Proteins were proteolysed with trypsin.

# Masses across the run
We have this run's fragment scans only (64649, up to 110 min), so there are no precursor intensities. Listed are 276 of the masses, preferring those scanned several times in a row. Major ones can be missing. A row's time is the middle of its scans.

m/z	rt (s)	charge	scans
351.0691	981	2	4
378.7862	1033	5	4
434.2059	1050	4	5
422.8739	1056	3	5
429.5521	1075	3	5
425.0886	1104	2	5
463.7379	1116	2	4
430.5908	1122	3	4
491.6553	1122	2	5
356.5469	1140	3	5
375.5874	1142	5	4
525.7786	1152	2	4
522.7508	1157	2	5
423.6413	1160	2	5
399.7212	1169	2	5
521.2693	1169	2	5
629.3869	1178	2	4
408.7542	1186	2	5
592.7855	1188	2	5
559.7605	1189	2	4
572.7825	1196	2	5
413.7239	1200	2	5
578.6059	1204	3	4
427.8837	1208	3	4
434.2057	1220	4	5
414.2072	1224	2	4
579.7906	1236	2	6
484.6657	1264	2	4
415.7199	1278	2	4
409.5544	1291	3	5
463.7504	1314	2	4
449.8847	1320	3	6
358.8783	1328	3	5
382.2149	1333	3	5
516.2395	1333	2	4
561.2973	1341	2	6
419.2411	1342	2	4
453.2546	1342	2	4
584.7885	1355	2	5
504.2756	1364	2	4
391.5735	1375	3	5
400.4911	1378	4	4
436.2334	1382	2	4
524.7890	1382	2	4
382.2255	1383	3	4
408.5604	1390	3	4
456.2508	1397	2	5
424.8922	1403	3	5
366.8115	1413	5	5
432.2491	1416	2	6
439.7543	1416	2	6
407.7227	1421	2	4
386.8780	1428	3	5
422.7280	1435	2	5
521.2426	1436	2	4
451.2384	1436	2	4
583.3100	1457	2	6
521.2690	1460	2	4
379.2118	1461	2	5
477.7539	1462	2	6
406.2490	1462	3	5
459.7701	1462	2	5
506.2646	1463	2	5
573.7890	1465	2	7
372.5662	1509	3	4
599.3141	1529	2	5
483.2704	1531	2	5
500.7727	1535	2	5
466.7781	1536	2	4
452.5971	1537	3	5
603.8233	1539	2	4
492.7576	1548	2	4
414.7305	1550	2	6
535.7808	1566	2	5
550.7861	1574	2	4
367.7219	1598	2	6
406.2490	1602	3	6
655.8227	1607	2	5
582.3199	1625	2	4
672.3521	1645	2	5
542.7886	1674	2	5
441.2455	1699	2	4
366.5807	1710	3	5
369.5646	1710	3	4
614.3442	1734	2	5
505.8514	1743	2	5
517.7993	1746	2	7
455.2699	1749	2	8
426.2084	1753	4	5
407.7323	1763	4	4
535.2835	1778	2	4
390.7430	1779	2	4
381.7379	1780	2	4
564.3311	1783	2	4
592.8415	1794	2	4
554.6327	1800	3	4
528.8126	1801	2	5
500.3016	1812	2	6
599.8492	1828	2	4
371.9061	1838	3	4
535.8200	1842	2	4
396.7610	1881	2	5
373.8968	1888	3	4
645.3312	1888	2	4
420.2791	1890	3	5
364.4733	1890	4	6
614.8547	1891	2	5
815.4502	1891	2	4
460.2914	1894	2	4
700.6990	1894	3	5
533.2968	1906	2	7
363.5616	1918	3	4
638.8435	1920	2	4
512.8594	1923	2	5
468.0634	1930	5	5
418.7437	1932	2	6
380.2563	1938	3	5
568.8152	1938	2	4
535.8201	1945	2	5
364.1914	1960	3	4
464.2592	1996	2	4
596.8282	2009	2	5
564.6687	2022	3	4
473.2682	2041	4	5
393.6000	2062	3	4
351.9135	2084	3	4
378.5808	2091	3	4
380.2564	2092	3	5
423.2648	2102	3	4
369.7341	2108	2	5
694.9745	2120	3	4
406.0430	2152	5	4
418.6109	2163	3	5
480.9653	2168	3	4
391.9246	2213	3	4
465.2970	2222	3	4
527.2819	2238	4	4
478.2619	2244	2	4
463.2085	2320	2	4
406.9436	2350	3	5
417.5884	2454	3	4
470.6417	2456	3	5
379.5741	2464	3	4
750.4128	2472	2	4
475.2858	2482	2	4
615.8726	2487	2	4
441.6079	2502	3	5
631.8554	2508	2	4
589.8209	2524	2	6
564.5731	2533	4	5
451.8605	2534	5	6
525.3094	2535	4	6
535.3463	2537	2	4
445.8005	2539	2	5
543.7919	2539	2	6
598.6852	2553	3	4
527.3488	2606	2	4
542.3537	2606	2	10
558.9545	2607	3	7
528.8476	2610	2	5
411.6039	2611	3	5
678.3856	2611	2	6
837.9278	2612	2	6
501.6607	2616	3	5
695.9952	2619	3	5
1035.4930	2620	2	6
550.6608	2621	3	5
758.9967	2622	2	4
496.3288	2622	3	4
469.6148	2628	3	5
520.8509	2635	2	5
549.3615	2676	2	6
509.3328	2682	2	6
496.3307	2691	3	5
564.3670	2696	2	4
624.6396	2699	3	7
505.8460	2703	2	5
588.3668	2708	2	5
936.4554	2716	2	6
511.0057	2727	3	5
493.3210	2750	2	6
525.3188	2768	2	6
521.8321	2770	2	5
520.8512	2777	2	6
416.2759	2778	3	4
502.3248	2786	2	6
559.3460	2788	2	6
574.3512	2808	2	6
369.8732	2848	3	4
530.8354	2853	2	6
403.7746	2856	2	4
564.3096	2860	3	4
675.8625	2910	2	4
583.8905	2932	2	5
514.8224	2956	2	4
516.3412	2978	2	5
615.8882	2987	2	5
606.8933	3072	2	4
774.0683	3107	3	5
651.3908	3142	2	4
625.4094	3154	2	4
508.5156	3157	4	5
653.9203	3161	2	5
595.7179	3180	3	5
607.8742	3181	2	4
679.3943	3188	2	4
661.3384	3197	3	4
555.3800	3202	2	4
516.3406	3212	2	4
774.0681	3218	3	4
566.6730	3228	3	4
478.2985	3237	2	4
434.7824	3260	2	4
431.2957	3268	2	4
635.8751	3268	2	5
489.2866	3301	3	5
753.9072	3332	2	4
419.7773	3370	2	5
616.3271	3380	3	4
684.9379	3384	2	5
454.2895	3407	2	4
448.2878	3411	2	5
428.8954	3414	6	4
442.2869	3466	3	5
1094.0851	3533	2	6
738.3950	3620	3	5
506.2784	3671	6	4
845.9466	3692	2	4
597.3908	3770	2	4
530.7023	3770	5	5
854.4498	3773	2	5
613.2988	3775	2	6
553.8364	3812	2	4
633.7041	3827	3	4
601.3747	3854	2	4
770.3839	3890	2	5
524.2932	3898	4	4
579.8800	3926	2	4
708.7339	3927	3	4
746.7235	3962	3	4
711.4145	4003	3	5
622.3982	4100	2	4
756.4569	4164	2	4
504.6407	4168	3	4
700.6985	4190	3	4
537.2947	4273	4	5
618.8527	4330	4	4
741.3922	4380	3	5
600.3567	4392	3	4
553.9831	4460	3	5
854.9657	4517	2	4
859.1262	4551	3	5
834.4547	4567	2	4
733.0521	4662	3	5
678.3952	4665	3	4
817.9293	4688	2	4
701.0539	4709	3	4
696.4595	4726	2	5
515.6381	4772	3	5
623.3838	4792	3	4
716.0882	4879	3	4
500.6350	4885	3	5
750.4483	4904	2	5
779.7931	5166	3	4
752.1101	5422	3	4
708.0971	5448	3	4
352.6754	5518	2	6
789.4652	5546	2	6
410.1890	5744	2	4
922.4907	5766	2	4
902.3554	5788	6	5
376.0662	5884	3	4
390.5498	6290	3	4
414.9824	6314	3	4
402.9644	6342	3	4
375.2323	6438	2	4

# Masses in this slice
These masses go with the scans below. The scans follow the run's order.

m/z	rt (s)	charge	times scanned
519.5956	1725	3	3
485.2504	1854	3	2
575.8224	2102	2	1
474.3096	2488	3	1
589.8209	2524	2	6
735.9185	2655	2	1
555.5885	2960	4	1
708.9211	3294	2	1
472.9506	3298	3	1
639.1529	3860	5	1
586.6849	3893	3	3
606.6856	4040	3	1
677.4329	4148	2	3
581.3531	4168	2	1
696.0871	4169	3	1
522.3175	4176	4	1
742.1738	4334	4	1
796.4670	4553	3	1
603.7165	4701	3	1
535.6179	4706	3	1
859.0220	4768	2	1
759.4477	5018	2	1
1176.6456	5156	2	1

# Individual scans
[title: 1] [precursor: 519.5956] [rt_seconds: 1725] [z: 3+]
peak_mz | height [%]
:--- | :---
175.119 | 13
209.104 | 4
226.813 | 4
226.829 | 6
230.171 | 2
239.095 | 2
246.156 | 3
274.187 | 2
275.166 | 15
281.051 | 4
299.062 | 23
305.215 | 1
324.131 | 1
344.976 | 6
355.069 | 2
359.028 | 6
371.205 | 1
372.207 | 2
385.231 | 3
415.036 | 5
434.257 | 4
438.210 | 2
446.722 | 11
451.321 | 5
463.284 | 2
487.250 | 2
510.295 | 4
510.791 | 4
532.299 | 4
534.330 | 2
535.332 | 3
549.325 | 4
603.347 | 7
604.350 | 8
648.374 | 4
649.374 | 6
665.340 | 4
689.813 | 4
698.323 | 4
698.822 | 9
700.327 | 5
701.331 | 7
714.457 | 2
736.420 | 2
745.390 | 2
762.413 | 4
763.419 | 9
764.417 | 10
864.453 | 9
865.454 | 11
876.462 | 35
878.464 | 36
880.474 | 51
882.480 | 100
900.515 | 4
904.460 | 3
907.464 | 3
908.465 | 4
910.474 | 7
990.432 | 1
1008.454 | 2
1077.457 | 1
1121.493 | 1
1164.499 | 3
Candidates:
#1 (tmtpro)-ASSDNNDFRAR (strong, 90%)
Annotation: 175.119 is y1; 246.156 is y2; 275.166 is y4²⁺; 305.215 is whole tag; 385.231 is y3-NH3; 438.210 is y7-NH3²⁺; 446.722 is y7²⁺; 463.284 is b2; 532.299 is b3-H2O; 549.325 is y4; 665.340 is b4; 1008.454 is b7; 1164.499 is y10-NH3

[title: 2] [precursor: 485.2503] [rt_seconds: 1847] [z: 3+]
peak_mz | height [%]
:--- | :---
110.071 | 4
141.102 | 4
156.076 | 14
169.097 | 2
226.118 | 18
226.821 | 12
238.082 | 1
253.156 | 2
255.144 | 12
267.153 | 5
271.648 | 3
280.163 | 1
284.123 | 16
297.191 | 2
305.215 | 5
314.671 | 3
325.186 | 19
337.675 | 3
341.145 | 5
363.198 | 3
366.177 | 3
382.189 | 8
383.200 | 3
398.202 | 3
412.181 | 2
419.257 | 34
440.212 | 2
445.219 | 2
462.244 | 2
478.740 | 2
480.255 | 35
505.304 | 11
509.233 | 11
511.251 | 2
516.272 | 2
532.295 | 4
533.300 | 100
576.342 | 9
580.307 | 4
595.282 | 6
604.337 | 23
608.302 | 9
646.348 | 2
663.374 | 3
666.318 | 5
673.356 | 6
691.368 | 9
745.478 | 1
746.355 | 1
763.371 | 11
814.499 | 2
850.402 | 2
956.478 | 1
Candidates:
#1 (tmtpro)-NNASPADPQVH (very strong, 99%)
Annotation: 110.071 is imm H; 141.102 is int(PA-CO); 156.076 is y1; 169.097 is int(PA); 226.118 is int(PQ); 255.144 is y2; 284.123 is int(PAD); 305.215 is whole tag; 325.186 is int(PQV); 341.145 is int(DPQ); 366.177 is y3-NH3; 382.189 is y7²⁺; 383.200 is y3; 412.181 is int(ADPQ); 419.257 is b1; 440.212 is int(DPQV); 462.244 is y4-H2O; 480.255 is y4; 505.304 is a2; 509.233 is int(PADPQ); 516.272 is b2-NH3; 533.300 is b2; 576.342 is a3; 595.282 is y5; 604.337 is b3; 608.302 is int(PADPQV); 663.374 is a4; 666.318 is y6; 673.356 is b4-H2O; 691.368 is b4; 763.371 is y7; 850.402 is y8; 956.478 is b7-H2O

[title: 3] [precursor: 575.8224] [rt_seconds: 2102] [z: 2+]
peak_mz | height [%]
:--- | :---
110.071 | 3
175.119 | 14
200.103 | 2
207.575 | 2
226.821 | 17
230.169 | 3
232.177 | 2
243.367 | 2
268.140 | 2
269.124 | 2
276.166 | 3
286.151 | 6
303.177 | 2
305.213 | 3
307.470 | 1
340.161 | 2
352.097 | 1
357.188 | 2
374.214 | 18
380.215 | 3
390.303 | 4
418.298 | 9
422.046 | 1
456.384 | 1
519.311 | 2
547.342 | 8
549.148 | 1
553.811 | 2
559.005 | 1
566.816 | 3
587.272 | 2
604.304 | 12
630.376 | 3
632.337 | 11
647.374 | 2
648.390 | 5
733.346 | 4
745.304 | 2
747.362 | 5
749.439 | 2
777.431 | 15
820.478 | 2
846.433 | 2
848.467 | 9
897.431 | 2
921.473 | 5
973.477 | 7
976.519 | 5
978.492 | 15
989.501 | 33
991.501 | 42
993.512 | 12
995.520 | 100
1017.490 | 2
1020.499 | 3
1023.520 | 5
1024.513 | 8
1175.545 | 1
Candidates:
#1 (tmtpro)-IETEAQR (very strong, 99%)
Annotation: 175.119 is y1; 286.151 is y2-NH3; 303.177 is y2; 305.213 is whole tag; 357.188 is y3-NH3; 374.214 is y3; 390.303 is a1; 418.298 is b1; 547.342 is b2; 566.816 is prec-H2O²⁺; 587.272 is y5-NH3; 604.304 is y5; 630.376 is b3-H2O; 648.390 is b3; 733.346 is y6; 749.439 is a4; 777.431 is b4; 820.478 is a5; 848.467 is b5; 976.519 is b6

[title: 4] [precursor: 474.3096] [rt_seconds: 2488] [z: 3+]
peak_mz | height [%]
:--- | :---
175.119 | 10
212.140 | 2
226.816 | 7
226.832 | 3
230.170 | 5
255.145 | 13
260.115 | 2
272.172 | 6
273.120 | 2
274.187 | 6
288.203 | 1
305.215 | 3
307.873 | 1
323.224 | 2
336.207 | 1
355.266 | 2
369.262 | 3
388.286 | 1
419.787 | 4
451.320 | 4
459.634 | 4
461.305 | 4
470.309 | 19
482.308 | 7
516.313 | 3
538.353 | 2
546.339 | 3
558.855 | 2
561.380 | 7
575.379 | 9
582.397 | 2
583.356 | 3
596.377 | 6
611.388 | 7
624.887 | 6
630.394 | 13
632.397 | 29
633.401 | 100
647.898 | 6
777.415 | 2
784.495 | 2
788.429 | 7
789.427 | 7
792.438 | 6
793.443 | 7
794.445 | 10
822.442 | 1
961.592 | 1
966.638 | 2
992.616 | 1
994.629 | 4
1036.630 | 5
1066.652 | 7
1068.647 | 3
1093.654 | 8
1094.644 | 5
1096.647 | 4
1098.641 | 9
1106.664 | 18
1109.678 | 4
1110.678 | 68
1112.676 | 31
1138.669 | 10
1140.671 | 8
Candidates:
#1 (tmtpro)-K(tmtpro)TTPLPR (strong, 90%)
Annotation: 175.119 is y1; 255.145 is y2-NH3; 272.172 is y2; 305.215 is whole tag; 369.262 is b1²⁺; 419.787 is b2²⁺; 461.305 is b3-H2O²⁺; 470.309 is b3²⁺; 482.308 is y4; 575.379 is b5²⁺; 583.356 is y5

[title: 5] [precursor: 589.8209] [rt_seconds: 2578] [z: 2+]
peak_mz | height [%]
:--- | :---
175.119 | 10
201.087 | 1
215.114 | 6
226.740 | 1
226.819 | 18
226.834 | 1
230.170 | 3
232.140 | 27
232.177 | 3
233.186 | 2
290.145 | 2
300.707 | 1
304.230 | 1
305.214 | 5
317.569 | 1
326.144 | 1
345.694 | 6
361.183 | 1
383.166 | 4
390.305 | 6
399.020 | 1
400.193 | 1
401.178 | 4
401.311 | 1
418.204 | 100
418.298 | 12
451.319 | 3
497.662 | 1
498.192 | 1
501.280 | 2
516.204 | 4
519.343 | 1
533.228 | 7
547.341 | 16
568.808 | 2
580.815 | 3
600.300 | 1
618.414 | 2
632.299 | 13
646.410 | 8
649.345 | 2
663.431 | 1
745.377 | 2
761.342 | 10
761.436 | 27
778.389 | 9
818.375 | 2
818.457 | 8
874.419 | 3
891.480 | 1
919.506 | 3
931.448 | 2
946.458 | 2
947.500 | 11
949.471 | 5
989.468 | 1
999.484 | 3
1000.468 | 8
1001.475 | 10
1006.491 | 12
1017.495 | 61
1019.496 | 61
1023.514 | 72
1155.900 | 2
Candidates:
#1 (tmtpro)-IEVN(deam)GEGR (very strong, 99%)
Annotation: 175.119 is y1; 215.114 is y2-NH3; 232.140 is y2; 305.214 is whole tag; 361.183 is y3; 390.305 is a1; 400.193 is y4-H2O; 401.178 is y4-NH3; 418.204 is y4; 418.298 is b1; 516.204 is y5-NH3; 519.343 is a2; 533.228 is y5; 547.341 is b2; 580.815 is prec-H2O²⁺; 618.414 is a3; 632.299 is y6; 646.410 is b3; 761.342 is y7; 761.436 is b4; 818.457 is b5; 919.506 is a6; 947.500 is b6

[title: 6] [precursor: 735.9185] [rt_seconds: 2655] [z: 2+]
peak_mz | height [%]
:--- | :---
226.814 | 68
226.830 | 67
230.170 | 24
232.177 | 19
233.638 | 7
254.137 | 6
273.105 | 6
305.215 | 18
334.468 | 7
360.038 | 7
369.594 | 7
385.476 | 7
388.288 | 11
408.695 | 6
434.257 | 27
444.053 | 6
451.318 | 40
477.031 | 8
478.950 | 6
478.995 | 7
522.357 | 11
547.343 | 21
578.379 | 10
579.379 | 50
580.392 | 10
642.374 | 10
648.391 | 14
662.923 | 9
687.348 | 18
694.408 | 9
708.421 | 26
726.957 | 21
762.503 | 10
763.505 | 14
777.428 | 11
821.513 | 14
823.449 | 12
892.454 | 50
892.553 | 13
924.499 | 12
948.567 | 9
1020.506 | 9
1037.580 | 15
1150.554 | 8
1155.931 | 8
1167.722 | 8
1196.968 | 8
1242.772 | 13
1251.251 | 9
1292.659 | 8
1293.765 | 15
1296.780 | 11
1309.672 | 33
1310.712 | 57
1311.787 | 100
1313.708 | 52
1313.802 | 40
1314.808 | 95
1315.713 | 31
Candidates:
#1 (tmtpro)-ELTEDQK(tmtpro) (very strong, 99%)
Annotation: 305.215 is whole tag; 434.257 is b1; 451.318 is y1; 547.343 is b2; 579.379 is y2; 648.391 is b3; 694.408 is y3; 777.428 is b4; 823.449 is y4; 892.454 is b5; 924.499 is y5; 1020.506 is b6; 1037.580 is y6

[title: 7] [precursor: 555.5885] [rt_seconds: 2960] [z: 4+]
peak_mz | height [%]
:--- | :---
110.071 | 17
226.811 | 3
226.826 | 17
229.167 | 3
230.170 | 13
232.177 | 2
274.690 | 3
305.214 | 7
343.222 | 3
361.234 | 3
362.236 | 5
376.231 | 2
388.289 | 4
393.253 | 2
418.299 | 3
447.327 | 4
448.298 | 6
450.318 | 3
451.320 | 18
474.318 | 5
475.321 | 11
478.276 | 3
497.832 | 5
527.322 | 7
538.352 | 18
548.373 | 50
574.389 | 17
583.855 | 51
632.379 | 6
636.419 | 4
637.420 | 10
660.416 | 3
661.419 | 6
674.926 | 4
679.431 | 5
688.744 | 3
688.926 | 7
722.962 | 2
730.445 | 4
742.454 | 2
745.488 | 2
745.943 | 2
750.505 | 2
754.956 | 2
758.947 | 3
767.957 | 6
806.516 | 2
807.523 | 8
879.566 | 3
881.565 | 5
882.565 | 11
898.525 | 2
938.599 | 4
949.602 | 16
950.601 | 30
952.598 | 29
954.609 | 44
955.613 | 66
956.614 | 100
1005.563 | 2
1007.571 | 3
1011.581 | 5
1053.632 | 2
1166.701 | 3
Candidates:
#1 (tmtpro)-GK(tmtpro)TVGDPLTGHPK(tmtpro) (very strong, 99%)
Annotation: 110.071 is imm H; 274.690 is y2²⁺; 305.214 is whole tag; 343.222 is y3²⁺; 362.236 is b1; 448.298 is b3²⁺; 451.320 is y1; 497.832 is b4²⁺; 527.322 is y7²⁺; 548.373 is y2; 583.855 is b6²⁺; 632.379 is b7²⁺; 688.926 is b8²⁺; 730.445 is b9-H2O²⁺; 742.454 is y4; 758.947 is b10-H2O²⁺; 767.957 is b10²⁺; 1053.632 is y7; 1166.701 is b6

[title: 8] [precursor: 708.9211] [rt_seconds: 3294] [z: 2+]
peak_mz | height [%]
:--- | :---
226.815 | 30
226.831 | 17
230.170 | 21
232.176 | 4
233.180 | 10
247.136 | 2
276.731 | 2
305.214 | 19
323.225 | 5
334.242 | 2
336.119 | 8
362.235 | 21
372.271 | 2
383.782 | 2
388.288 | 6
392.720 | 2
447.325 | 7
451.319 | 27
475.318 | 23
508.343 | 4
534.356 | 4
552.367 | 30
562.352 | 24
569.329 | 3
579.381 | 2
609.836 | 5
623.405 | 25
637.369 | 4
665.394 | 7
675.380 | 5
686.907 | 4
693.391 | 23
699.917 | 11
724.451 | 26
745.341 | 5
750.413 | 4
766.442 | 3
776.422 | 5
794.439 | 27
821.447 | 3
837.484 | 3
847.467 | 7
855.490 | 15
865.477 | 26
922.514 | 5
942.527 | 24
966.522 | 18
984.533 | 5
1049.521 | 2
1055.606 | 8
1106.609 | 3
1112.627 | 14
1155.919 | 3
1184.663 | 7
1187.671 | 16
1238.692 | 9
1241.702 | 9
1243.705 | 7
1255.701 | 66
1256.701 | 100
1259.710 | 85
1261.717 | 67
Candidates:
#1 (tmtpro)-GLSMTATK(tmtpro) (very strong, 99%)
Annotation: 305.214 is whole tag; 334.242 is a1; 362.235 is b1; 447.325 is a2; 451.319 is y1; 475.318 is b2; 534.356 is a3; 552.367 is y2; 562.352 is b3; 623.405 is y3; 665.394 is a4; 675.380 is b4-H2O; 693.391 is b4; 699.917 is prec-H2O²⁺; 724.451 is y4; 766.442 is a5; 776.422 is b5-H2O; 794.439 is b5; 837.484 is y5-H2O; 847.467 is b6-H2O; 855.490 is y5; 865.477 is b6; 942.527 is y6; 966.522 is b7; 1055.606 is y7

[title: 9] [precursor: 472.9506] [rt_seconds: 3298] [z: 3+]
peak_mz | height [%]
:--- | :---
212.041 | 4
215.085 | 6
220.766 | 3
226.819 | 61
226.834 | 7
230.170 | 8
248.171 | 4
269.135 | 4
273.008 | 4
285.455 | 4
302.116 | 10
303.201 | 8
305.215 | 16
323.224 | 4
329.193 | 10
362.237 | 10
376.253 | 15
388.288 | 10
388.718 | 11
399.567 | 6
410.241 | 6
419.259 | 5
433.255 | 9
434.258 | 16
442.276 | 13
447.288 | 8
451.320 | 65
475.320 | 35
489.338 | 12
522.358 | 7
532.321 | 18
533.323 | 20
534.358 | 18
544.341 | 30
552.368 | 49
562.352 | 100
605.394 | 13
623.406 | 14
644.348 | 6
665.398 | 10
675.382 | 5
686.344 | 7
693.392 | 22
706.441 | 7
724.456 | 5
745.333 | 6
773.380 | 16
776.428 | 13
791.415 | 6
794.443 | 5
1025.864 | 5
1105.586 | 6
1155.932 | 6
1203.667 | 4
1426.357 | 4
The same neutral mass as scan 8, in a different charge state and at about the same time. The peaks in common include scan 8's b2, b3, b4, b5, y1, y2, y3 and y4.
Candidates:
#1 (tmtpro)-GLSMTATK(tmtpro) (very strong, 99%)
Annotation: 303.201 is y3-H2O²⁺; 305.215 is whole tag; 362.237 is b1; 451.320 is y1; 475.320 is b2; 534.358 is a3; 544.341 is b3-H2O; 552.368 is y2; 562.352 is b3; 605.394 is y3-H2O; 623.406 is y3; 665.398 is a4; 675.382 is b4-H2O; 693.392 is b4; 706.441 is y4-H2O; 724.456 is y4; 776.428 is b5-H2O; 794.443 is b5
Likely co-fragmented peptide: (tmtpro)-EVISEDIGPR/3 at m/z 473.60, with 329.193 is y3; 442.276 is y4; 533.323 is b2; 686.344 is y6; 773.380 is y7

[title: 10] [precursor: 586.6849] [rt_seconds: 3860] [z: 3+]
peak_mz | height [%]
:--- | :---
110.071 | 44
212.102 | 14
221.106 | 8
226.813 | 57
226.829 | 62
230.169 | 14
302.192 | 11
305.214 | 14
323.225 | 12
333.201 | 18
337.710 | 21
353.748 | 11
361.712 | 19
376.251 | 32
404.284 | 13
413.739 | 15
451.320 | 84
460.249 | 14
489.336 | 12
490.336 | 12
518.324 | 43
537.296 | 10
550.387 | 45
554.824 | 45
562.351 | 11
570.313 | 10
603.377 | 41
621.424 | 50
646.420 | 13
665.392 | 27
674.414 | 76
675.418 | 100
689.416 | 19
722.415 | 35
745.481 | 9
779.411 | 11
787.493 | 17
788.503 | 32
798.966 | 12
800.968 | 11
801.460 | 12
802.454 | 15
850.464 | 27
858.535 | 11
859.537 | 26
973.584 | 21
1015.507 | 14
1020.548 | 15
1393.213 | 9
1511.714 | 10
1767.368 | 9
Candidates:
#1 (tmtpro)-VNFGQSTVAVK(tmtpro) (very strong, 99%)
Annotation: 305.214 is whole tag; 404.284 is b1; 451.320 is y1; 518.324 is b2; 550.387 is y2; 621.424 is y3; 665.392 is b3; 722.415 is b4; 1020.548 is b7-H2O

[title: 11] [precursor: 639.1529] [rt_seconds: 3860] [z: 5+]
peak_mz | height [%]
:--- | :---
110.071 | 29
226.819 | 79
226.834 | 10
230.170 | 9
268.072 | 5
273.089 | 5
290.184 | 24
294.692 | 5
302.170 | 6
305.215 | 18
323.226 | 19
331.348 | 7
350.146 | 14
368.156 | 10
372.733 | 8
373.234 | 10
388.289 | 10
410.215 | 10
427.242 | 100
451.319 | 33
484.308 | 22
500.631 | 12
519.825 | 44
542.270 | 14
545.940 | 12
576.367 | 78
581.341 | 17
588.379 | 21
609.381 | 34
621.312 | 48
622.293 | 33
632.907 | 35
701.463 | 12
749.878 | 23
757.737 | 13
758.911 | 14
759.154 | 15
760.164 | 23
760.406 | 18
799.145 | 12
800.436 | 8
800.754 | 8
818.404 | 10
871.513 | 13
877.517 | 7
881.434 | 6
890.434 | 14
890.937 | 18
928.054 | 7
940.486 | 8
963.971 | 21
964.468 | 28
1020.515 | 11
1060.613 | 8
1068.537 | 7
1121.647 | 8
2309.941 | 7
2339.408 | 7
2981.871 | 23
Candidates: no confident match

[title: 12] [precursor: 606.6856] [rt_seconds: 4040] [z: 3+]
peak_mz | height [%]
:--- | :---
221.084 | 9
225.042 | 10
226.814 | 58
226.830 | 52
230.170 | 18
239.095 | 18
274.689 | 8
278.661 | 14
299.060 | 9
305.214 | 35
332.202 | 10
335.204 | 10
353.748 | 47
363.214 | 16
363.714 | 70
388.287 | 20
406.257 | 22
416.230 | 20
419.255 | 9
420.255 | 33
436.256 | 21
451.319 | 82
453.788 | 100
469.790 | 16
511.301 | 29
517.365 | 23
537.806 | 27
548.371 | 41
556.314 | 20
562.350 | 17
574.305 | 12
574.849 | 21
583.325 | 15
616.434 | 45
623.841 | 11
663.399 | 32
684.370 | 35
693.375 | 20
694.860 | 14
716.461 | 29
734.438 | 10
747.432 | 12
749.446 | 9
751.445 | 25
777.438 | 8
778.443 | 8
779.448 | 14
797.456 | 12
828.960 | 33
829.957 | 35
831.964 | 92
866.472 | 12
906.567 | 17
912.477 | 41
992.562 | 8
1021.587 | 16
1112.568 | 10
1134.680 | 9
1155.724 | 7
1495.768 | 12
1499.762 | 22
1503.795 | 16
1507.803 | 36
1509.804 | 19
Candidates:
#1 (tmtpro)-MFTIN(deam)AEVRK(tmtpro) (very strong, 99%)
Annotation: 305.214 is whole tag; 353.748 is y3²⁺; 436.256 is b1; 451.319 is y1; 453.788 is y5²⁺; 511.301 is y6²⁺; 583.325 is b2; 684.370 is b3; 779.448 is b4-H2O; 797.456 is b4; 906.567 is y5; 912.477 is b5; 1021.587 is y6; 1112.568 is b7; 1134.680 is y7

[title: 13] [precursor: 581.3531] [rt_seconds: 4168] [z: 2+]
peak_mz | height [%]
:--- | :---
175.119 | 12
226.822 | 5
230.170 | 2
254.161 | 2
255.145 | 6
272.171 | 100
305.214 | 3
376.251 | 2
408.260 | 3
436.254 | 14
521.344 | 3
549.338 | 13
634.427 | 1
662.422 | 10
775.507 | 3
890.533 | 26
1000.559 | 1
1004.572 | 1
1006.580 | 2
Candidates:
#1 (tmtpro)-MIIIDPR (very strong, 99%)
Annotation: 175.119 is y1; 254.161 is y2-H2O; 255.145 is y2-NH3; 272.171 is y2; 305.214 is whole tag; 408.260 is a1; 436.254 is b1; 521.344 is a2; 549.338 is b2; 634.427 is a3; 662.422 is b3; 775.507 is b4; 890.533 is b5

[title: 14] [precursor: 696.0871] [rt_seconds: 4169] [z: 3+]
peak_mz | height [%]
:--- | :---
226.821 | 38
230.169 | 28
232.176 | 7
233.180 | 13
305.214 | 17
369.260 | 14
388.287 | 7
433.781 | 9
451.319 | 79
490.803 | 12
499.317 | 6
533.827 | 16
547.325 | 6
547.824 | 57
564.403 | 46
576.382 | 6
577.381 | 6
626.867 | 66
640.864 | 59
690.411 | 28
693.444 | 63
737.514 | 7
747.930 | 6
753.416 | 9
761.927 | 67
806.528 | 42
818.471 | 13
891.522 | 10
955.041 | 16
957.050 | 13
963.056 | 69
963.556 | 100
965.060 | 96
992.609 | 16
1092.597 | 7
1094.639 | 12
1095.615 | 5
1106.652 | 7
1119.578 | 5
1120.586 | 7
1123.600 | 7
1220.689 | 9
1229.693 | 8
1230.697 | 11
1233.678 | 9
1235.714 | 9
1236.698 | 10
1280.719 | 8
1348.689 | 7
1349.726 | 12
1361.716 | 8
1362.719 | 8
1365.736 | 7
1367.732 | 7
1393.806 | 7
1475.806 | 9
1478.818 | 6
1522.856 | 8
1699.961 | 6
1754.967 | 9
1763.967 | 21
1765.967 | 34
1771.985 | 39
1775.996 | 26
Candidates:
#1 (tmtpro)-K(tmtpro)ENNWLEIK(tmtpro) (very strong, 99%)
Annotation: 305.214 is whole tag; 369.260 is b1²⁺; 433.781 is b2²⁺; 451.319 is y1; 490.803 is b3²⁺; 547.824 is b4²⁺; 564.403 is y2; 640.864 is b5²⁺; 690.411 is prec-NH3³⁺; 693.444 is y3; 737.514 is b1; 753.416 is b7-NH3²⁺; 761.927 is b7²⁺; 806.528 is y4; 818.471 is b8²⁺; 992.609 is y5; 1094.639 is b4; 1106.652 is y6; 1220.689 is y7; 1280.719 is b5; 1349.726 is y8; 1393.806 is b6; 1522.856 is b7

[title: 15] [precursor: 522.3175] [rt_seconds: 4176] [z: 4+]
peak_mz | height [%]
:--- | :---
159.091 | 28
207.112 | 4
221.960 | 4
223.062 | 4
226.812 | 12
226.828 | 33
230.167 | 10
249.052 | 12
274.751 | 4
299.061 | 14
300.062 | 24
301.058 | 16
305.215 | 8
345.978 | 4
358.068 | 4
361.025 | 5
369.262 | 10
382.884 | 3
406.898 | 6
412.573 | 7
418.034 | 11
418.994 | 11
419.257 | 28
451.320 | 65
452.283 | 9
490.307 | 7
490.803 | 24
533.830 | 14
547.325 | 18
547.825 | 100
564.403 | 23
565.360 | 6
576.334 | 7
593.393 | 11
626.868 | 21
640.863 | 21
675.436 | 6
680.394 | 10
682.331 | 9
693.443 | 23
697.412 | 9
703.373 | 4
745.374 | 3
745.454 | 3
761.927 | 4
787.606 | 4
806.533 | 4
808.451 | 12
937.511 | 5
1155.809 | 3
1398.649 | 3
The same neutral mass as scan 14, at another charge and at about the same time. Recurring here: scan 14's b3²⁺, b4²⁺, b5²⁺, b7²⁺, y1, y2, y3 and y4.
Candidates:
#1 (tmtpro)-K(tmtpro)ENNWLEIK(tmtpro) (very strong, 99%)
Annotation: 159.091 is imm W; 305.215 is whole tag; 369.262 is b1²⁺; 451.320 is y1; 490.803 is b3²⁺; 547.825 is b4²⁺; 564.403 is y2; 640.863 is b5²⁺; 675.436 is y3-H2O; 693.443 is y3; 697.412 is b6²⁺; 761.927 is b7²⁺; 806.533 is y4

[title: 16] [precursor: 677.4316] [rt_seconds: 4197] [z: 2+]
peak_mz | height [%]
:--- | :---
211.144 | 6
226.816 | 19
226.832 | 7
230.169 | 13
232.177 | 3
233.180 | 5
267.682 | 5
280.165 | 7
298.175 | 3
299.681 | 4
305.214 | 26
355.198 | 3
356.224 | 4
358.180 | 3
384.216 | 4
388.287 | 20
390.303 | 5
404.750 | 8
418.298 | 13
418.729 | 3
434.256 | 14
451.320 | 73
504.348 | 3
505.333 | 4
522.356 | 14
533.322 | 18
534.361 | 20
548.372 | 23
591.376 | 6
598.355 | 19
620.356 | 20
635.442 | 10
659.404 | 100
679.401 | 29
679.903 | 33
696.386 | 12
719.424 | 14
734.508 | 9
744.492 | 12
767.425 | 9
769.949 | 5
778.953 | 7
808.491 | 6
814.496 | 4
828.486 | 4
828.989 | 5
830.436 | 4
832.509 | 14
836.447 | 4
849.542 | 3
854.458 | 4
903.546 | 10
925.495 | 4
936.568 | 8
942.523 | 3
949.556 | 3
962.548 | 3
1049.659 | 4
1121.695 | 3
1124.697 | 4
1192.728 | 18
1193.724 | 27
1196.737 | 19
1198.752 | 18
Candidates:
#1 (tmtpro)-LSDVLAK(tmtpro) (strong, 95%)
Annotation: 305.214 is whole tag; 390.303 is a1; 418.298 is b1; 451.320 is y1; 504.348 is y2-H2O; 505.333 is b2; 522.356 is y2; 620.356 is b3; 635.442 is y3; 719.424 is b4; 734.508 is y4; 814.496 is b5-H2O; 832.509 is b5; 849.542 is y5; 903.546 is b6; 936.568 is y6

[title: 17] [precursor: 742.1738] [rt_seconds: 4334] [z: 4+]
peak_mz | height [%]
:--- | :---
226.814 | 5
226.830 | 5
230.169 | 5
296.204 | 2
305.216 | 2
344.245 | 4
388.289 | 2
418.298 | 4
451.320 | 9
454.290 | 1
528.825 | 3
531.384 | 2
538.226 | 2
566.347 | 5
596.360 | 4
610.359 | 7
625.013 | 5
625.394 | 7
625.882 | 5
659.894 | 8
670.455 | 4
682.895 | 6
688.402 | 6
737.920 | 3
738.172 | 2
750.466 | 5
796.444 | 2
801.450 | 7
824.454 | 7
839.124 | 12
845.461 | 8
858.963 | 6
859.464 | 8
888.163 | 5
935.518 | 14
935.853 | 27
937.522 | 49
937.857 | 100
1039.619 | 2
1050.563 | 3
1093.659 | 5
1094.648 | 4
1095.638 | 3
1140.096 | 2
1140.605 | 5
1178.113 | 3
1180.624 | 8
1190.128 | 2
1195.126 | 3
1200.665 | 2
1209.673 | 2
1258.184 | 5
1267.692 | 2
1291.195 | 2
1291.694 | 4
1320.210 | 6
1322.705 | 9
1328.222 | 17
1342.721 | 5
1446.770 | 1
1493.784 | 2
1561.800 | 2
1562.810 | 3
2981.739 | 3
Candidates:
#1 (tmtpro)-IIRPSANYVGPEDRPFVALDK(tmtpro) (very strong, 99%)
Annotation: 305.216 is whole tag; 344.245 is b3²⁺; 418.298 is b1; 451.320 is y1; 528.825 is b7²⁺; 531.384 is b2; 566.347 is y2; 610.359 is b8²⁺; 625.013 is b14³⁺; 659.894 is b9²⁺; 670.455 is b3-NH3; 682.895 is y9²⁺; 688.402 is b10²⁺; 737.920 is prec-NH3⁴⁺; 738.172 is prec-NH3⁴⁺+i; 750.466 is y4; 801.450 is b12²⁺; 824.454 is y12²⁺; 839.124 is b20³⁺; 858.963 is b13²⁺; 859.464 is b13²⁺+i; 1039.619 is b7-NH3; 1050.563 is b16-NH3²⁺; 1093.659 is y7; 1140.096 is y18²⁺; 1140.605 is y18²⁺+i; 1200.665 is b19²⁺; 1258.184 is b20²⁺

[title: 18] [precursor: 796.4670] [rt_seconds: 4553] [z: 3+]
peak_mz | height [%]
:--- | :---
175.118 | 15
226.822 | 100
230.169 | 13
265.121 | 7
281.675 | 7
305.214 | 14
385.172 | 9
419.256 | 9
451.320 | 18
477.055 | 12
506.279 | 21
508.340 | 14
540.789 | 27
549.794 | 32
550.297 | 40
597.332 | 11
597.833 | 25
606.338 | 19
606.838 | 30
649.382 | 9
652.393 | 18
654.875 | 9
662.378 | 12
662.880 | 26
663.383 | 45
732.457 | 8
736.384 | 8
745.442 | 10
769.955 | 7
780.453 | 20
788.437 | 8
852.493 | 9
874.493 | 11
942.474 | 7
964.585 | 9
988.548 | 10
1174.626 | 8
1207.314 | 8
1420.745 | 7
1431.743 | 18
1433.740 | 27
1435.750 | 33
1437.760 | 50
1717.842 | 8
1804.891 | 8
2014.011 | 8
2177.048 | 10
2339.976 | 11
Candidates:
#1 (tmtpro)-AVVNGEHSLLVLAGAGSGK(tmtpro) (very strong, 99%)
Annotation: 305.214 is whole tag; 451.320 is y1; 506.279 is b7²⁺; 508.340 is y2; 540.789 is b8-H2O²⁺; 549.794 is b8²⁺; 550.297 is b8²⁺+i; 597.332 is b9-H2O²⁺; 606.338 is b9²⁺; 652.393 is y4; 662.880 is b10²⁺; 780.453 is y6; 874.493 is b6

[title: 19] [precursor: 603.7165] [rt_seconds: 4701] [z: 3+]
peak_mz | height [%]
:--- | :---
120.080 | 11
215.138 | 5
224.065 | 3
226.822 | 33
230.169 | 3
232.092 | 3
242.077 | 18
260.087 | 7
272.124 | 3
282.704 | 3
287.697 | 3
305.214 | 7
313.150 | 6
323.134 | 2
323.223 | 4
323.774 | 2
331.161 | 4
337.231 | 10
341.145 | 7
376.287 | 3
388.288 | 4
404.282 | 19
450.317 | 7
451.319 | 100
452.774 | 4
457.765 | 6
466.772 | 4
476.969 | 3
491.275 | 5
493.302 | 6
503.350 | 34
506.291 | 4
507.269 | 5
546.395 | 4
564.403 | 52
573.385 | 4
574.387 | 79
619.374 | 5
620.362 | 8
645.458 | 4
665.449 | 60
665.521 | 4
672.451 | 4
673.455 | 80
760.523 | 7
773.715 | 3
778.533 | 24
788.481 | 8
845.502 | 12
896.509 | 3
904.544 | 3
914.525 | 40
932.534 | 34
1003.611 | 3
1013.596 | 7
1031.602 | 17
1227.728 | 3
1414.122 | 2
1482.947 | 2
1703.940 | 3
Candidates:
#1 (tmtpro)-VVAVN(deam)GSVLTIK(tmtpro) (very strong, 99%)
Annotation: 215.138 is int(LT); 242.077 is int(N(deam)GS-H2O); 260.087 is int(N(deam)GS); 272.124 is int(VN(deam)G); 282.704 is y2²⁺; 305.214 is whole tag; 376.287 is a1; 404.282 is b1; 451.319 is y1; 503.350 is b2; 546.395 is a3; 564.403 is y2; 574.387 is b3; 645.458 is a4; 665.449 is y3; 673.455 is b4; 760.523 is y4-H2O; 778.533 is y4; 788.481 is b5; 845.502 is b6; 904.544 is a7; 914.525 is b7-H2O; 932.534 is b7; 1003.611 is a8; 1013.596 is b8-H2O; 1031.602 is b8; 1227.728 is b10-H2O

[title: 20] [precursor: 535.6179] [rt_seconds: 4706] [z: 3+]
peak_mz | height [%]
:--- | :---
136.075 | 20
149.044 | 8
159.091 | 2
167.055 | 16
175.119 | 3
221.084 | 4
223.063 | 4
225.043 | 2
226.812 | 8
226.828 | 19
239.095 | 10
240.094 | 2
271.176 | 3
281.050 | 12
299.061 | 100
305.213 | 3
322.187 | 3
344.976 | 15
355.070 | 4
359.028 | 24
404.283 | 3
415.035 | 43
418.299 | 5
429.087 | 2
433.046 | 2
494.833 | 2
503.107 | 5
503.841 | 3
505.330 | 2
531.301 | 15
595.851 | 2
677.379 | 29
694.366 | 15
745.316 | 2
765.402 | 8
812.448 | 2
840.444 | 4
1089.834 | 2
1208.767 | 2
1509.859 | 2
Candidates:
#1 (tmtpro)-ISGDYAYGWLR (very strong, 99%)
Annotation: 136.075 is imm Y; 159.091 is imm W; 175.119 is y1; 271.176 is y2-NH3; 305.213 is whole tag; 418.299 is b1; 505.330 is b2; 531.301 is y4; 677.379 is b4; 694.366 is y5; 765.402 is y6; 812.448 is a5; 840.444 is b5

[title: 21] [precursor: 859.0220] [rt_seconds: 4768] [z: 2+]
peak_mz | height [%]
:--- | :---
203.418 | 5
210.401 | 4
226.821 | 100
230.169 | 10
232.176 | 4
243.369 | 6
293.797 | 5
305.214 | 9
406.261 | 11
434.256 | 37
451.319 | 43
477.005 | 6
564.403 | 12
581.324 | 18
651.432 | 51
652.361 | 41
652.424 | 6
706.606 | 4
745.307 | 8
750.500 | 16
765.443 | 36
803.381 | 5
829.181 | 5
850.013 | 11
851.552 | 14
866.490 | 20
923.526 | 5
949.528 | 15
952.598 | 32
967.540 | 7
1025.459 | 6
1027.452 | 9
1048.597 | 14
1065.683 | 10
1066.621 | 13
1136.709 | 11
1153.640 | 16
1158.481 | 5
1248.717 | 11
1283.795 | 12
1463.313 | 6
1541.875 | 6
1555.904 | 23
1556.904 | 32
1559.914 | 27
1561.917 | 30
Candidates:
#1 (tmtpro)-EFAITTVSLK(tmtpro) (very strong, 99%)
Annotation: 305.214 is whole tag; 406.261 is a1; 434.256 is b1; 451.319 is y1; 564.403 is y2; 581.324 is b2; 651.432 is y3; 652.361 is b3; 750.500 is y4; 765.443 is b4; 850.013 is prec-H2O²⁺; 851.552 is y5; 866.490 is b5; 949.528 is b6-H2O; 952.598 is y6; 967.540 is b6; 1048.597 is b7-H2O; 1065.683 is y7; 1136.709 is y8; 1153.640 is b8; 1248.717 is b9-H2O; 1283.795 is y9

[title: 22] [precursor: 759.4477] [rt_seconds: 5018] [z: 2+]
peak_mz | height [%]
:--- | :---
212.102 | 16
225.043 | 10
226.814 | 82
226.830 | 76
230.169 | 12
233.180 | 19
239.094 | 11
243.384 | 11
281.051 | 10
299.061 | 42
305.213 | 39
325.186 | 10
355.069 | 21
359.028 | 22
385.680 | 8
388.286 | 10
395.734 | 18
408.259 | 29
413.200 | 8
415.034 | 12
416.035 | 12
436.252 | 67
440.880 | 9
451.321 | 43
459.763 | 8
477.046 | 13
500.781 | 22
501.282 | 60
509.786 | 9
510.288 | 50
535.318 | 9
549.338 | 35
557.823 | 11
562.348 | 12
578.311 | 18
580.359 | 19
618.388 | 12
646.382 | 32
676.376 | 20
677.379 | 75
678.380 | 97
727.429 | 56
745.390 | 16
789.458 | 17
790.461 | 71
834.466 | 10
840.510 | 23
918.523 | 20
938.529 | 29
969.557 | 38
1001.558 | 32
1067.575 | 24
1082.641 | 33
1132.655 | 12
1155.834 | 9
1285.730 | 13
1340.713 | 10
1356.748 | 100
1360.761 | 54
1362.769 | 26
Candidates:
#1 (tmtpro)-MIEIFEK(tmtpro) (moderate, 65%)
#2 (tmtpro)-MIELFEK(tmtpro) (very weak, 35%)
These differ only by I and L, which have the same mass.
Annotation, assuming the first: 305.213 is whole tag; 408.259 is a1; 436.252 is b1; 451.321 is y1; 549.338 is b2; 562.348 is y2-H2O; 580.359 is y2; 678.380 is b3; 727.429 is y3; 840.510 is y4; 938.529 is b5; 969.557 is y5; 1067.575 is b6; 1082.641 is y6

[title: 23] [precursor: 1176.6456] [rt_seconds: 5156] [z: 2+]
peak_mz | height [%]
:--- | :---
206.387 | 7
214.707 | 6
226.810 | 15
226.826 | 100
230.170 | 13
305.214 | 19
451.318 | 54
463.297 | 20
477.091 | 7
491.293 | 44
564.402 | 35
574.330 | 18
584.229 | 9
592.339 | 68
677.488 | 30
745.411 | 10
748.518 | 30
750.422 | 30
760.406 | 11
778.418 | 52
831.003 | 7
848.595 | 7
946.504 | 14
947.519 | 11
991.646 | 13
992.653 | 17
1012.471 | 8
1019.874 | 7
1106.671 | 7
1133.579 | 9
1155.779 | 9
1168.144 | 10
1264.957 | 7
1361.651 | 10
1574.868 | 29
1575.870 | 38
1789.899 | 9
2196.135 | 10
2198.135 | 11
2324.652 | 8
Candidates:
#1 (tmtpro)-WTWPAGENDGSVALLK(tmtpro) (very strong, 99%)
Annotation: 305.214 is whole tag; 451.318 is y1; 463.297 is a1; 491.293 is b1; 564.402 is y2; 574.330 is b2-H2O; 584.229 is int(PAGEND); 592.339 is b2; 677.488 is y3; 748.518 is y4; 750.422 is a3; 760.406 is b3-H2O; 778.418 is b3; 946.504 is b5; 991.646 is y7; 1106.671 is y8; 1361.651 is b9; 1574.868 is y13; 1575.870 is y13+i

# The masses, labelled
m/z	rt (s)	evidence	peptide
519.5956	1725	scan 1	(tmtpro)-ASSDNNDFRAR
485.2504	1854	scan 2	(tmtpro)-NNASPADPQVH
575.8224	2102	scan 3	(tmtpro)-IETEAQR
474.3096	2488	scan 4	(tmtpro)-K(tmtpro)TTPLPR
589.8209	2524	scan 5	(tmtpro)-IEVN(deam)GEGR
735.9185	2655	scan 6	(tmtpro)-ELTEDQK(tmtpro)
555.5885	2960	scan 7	(tmtpro)-GK(tmtpro)TVGDPLTGHPK(tmtpro)
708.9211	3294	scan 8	(tmtpro)-GLSMTATK(tmtpro)
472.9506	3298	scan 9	(tmtpro)-GLSMTATK(tmtpro)
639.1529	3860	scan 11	no label
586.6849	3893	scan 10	(tmtpro)-VNFGQSTVAVK(tmtpro)
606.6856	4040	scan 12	(tmtpro)-MFTIN(deam)AEVRK(tmtpro)
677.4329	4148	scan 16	(tmtpro)-LSDVLAK(tmtpro)
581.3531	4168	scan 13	(tmtpro)-MIIIDPR
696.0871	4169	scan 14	(tmtpro)-K(tmtpro)ENNWLEIK(tmtpro)
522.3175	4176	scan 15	(tmtpro)-K(tmtpro)ENNWLEIK(tmtpro)
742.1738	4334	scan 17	(tmtpro)-IIRPSANYVGPEDRPFVALDK(tmtpro)
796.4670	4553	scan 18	(tmtpro)-AVVNGEHSLLVLAGAGSGK(tmtpro)
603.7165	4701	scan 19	(tmtpro)-VVAVN(deam)GSVLTIK(tmtpro)
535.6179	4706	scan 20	(tmtpro)-ISGDYAYGWLR
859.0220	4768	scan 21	(tmtpro)-EFAITTVSLK(tmtpro)
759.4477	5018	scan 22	(tmtpro)-MIEIFEK(tmtpro) (I or L uncertain)
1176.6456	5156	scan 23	(tmtpro)-WTWPAGENDGSVALLK(tmtpro)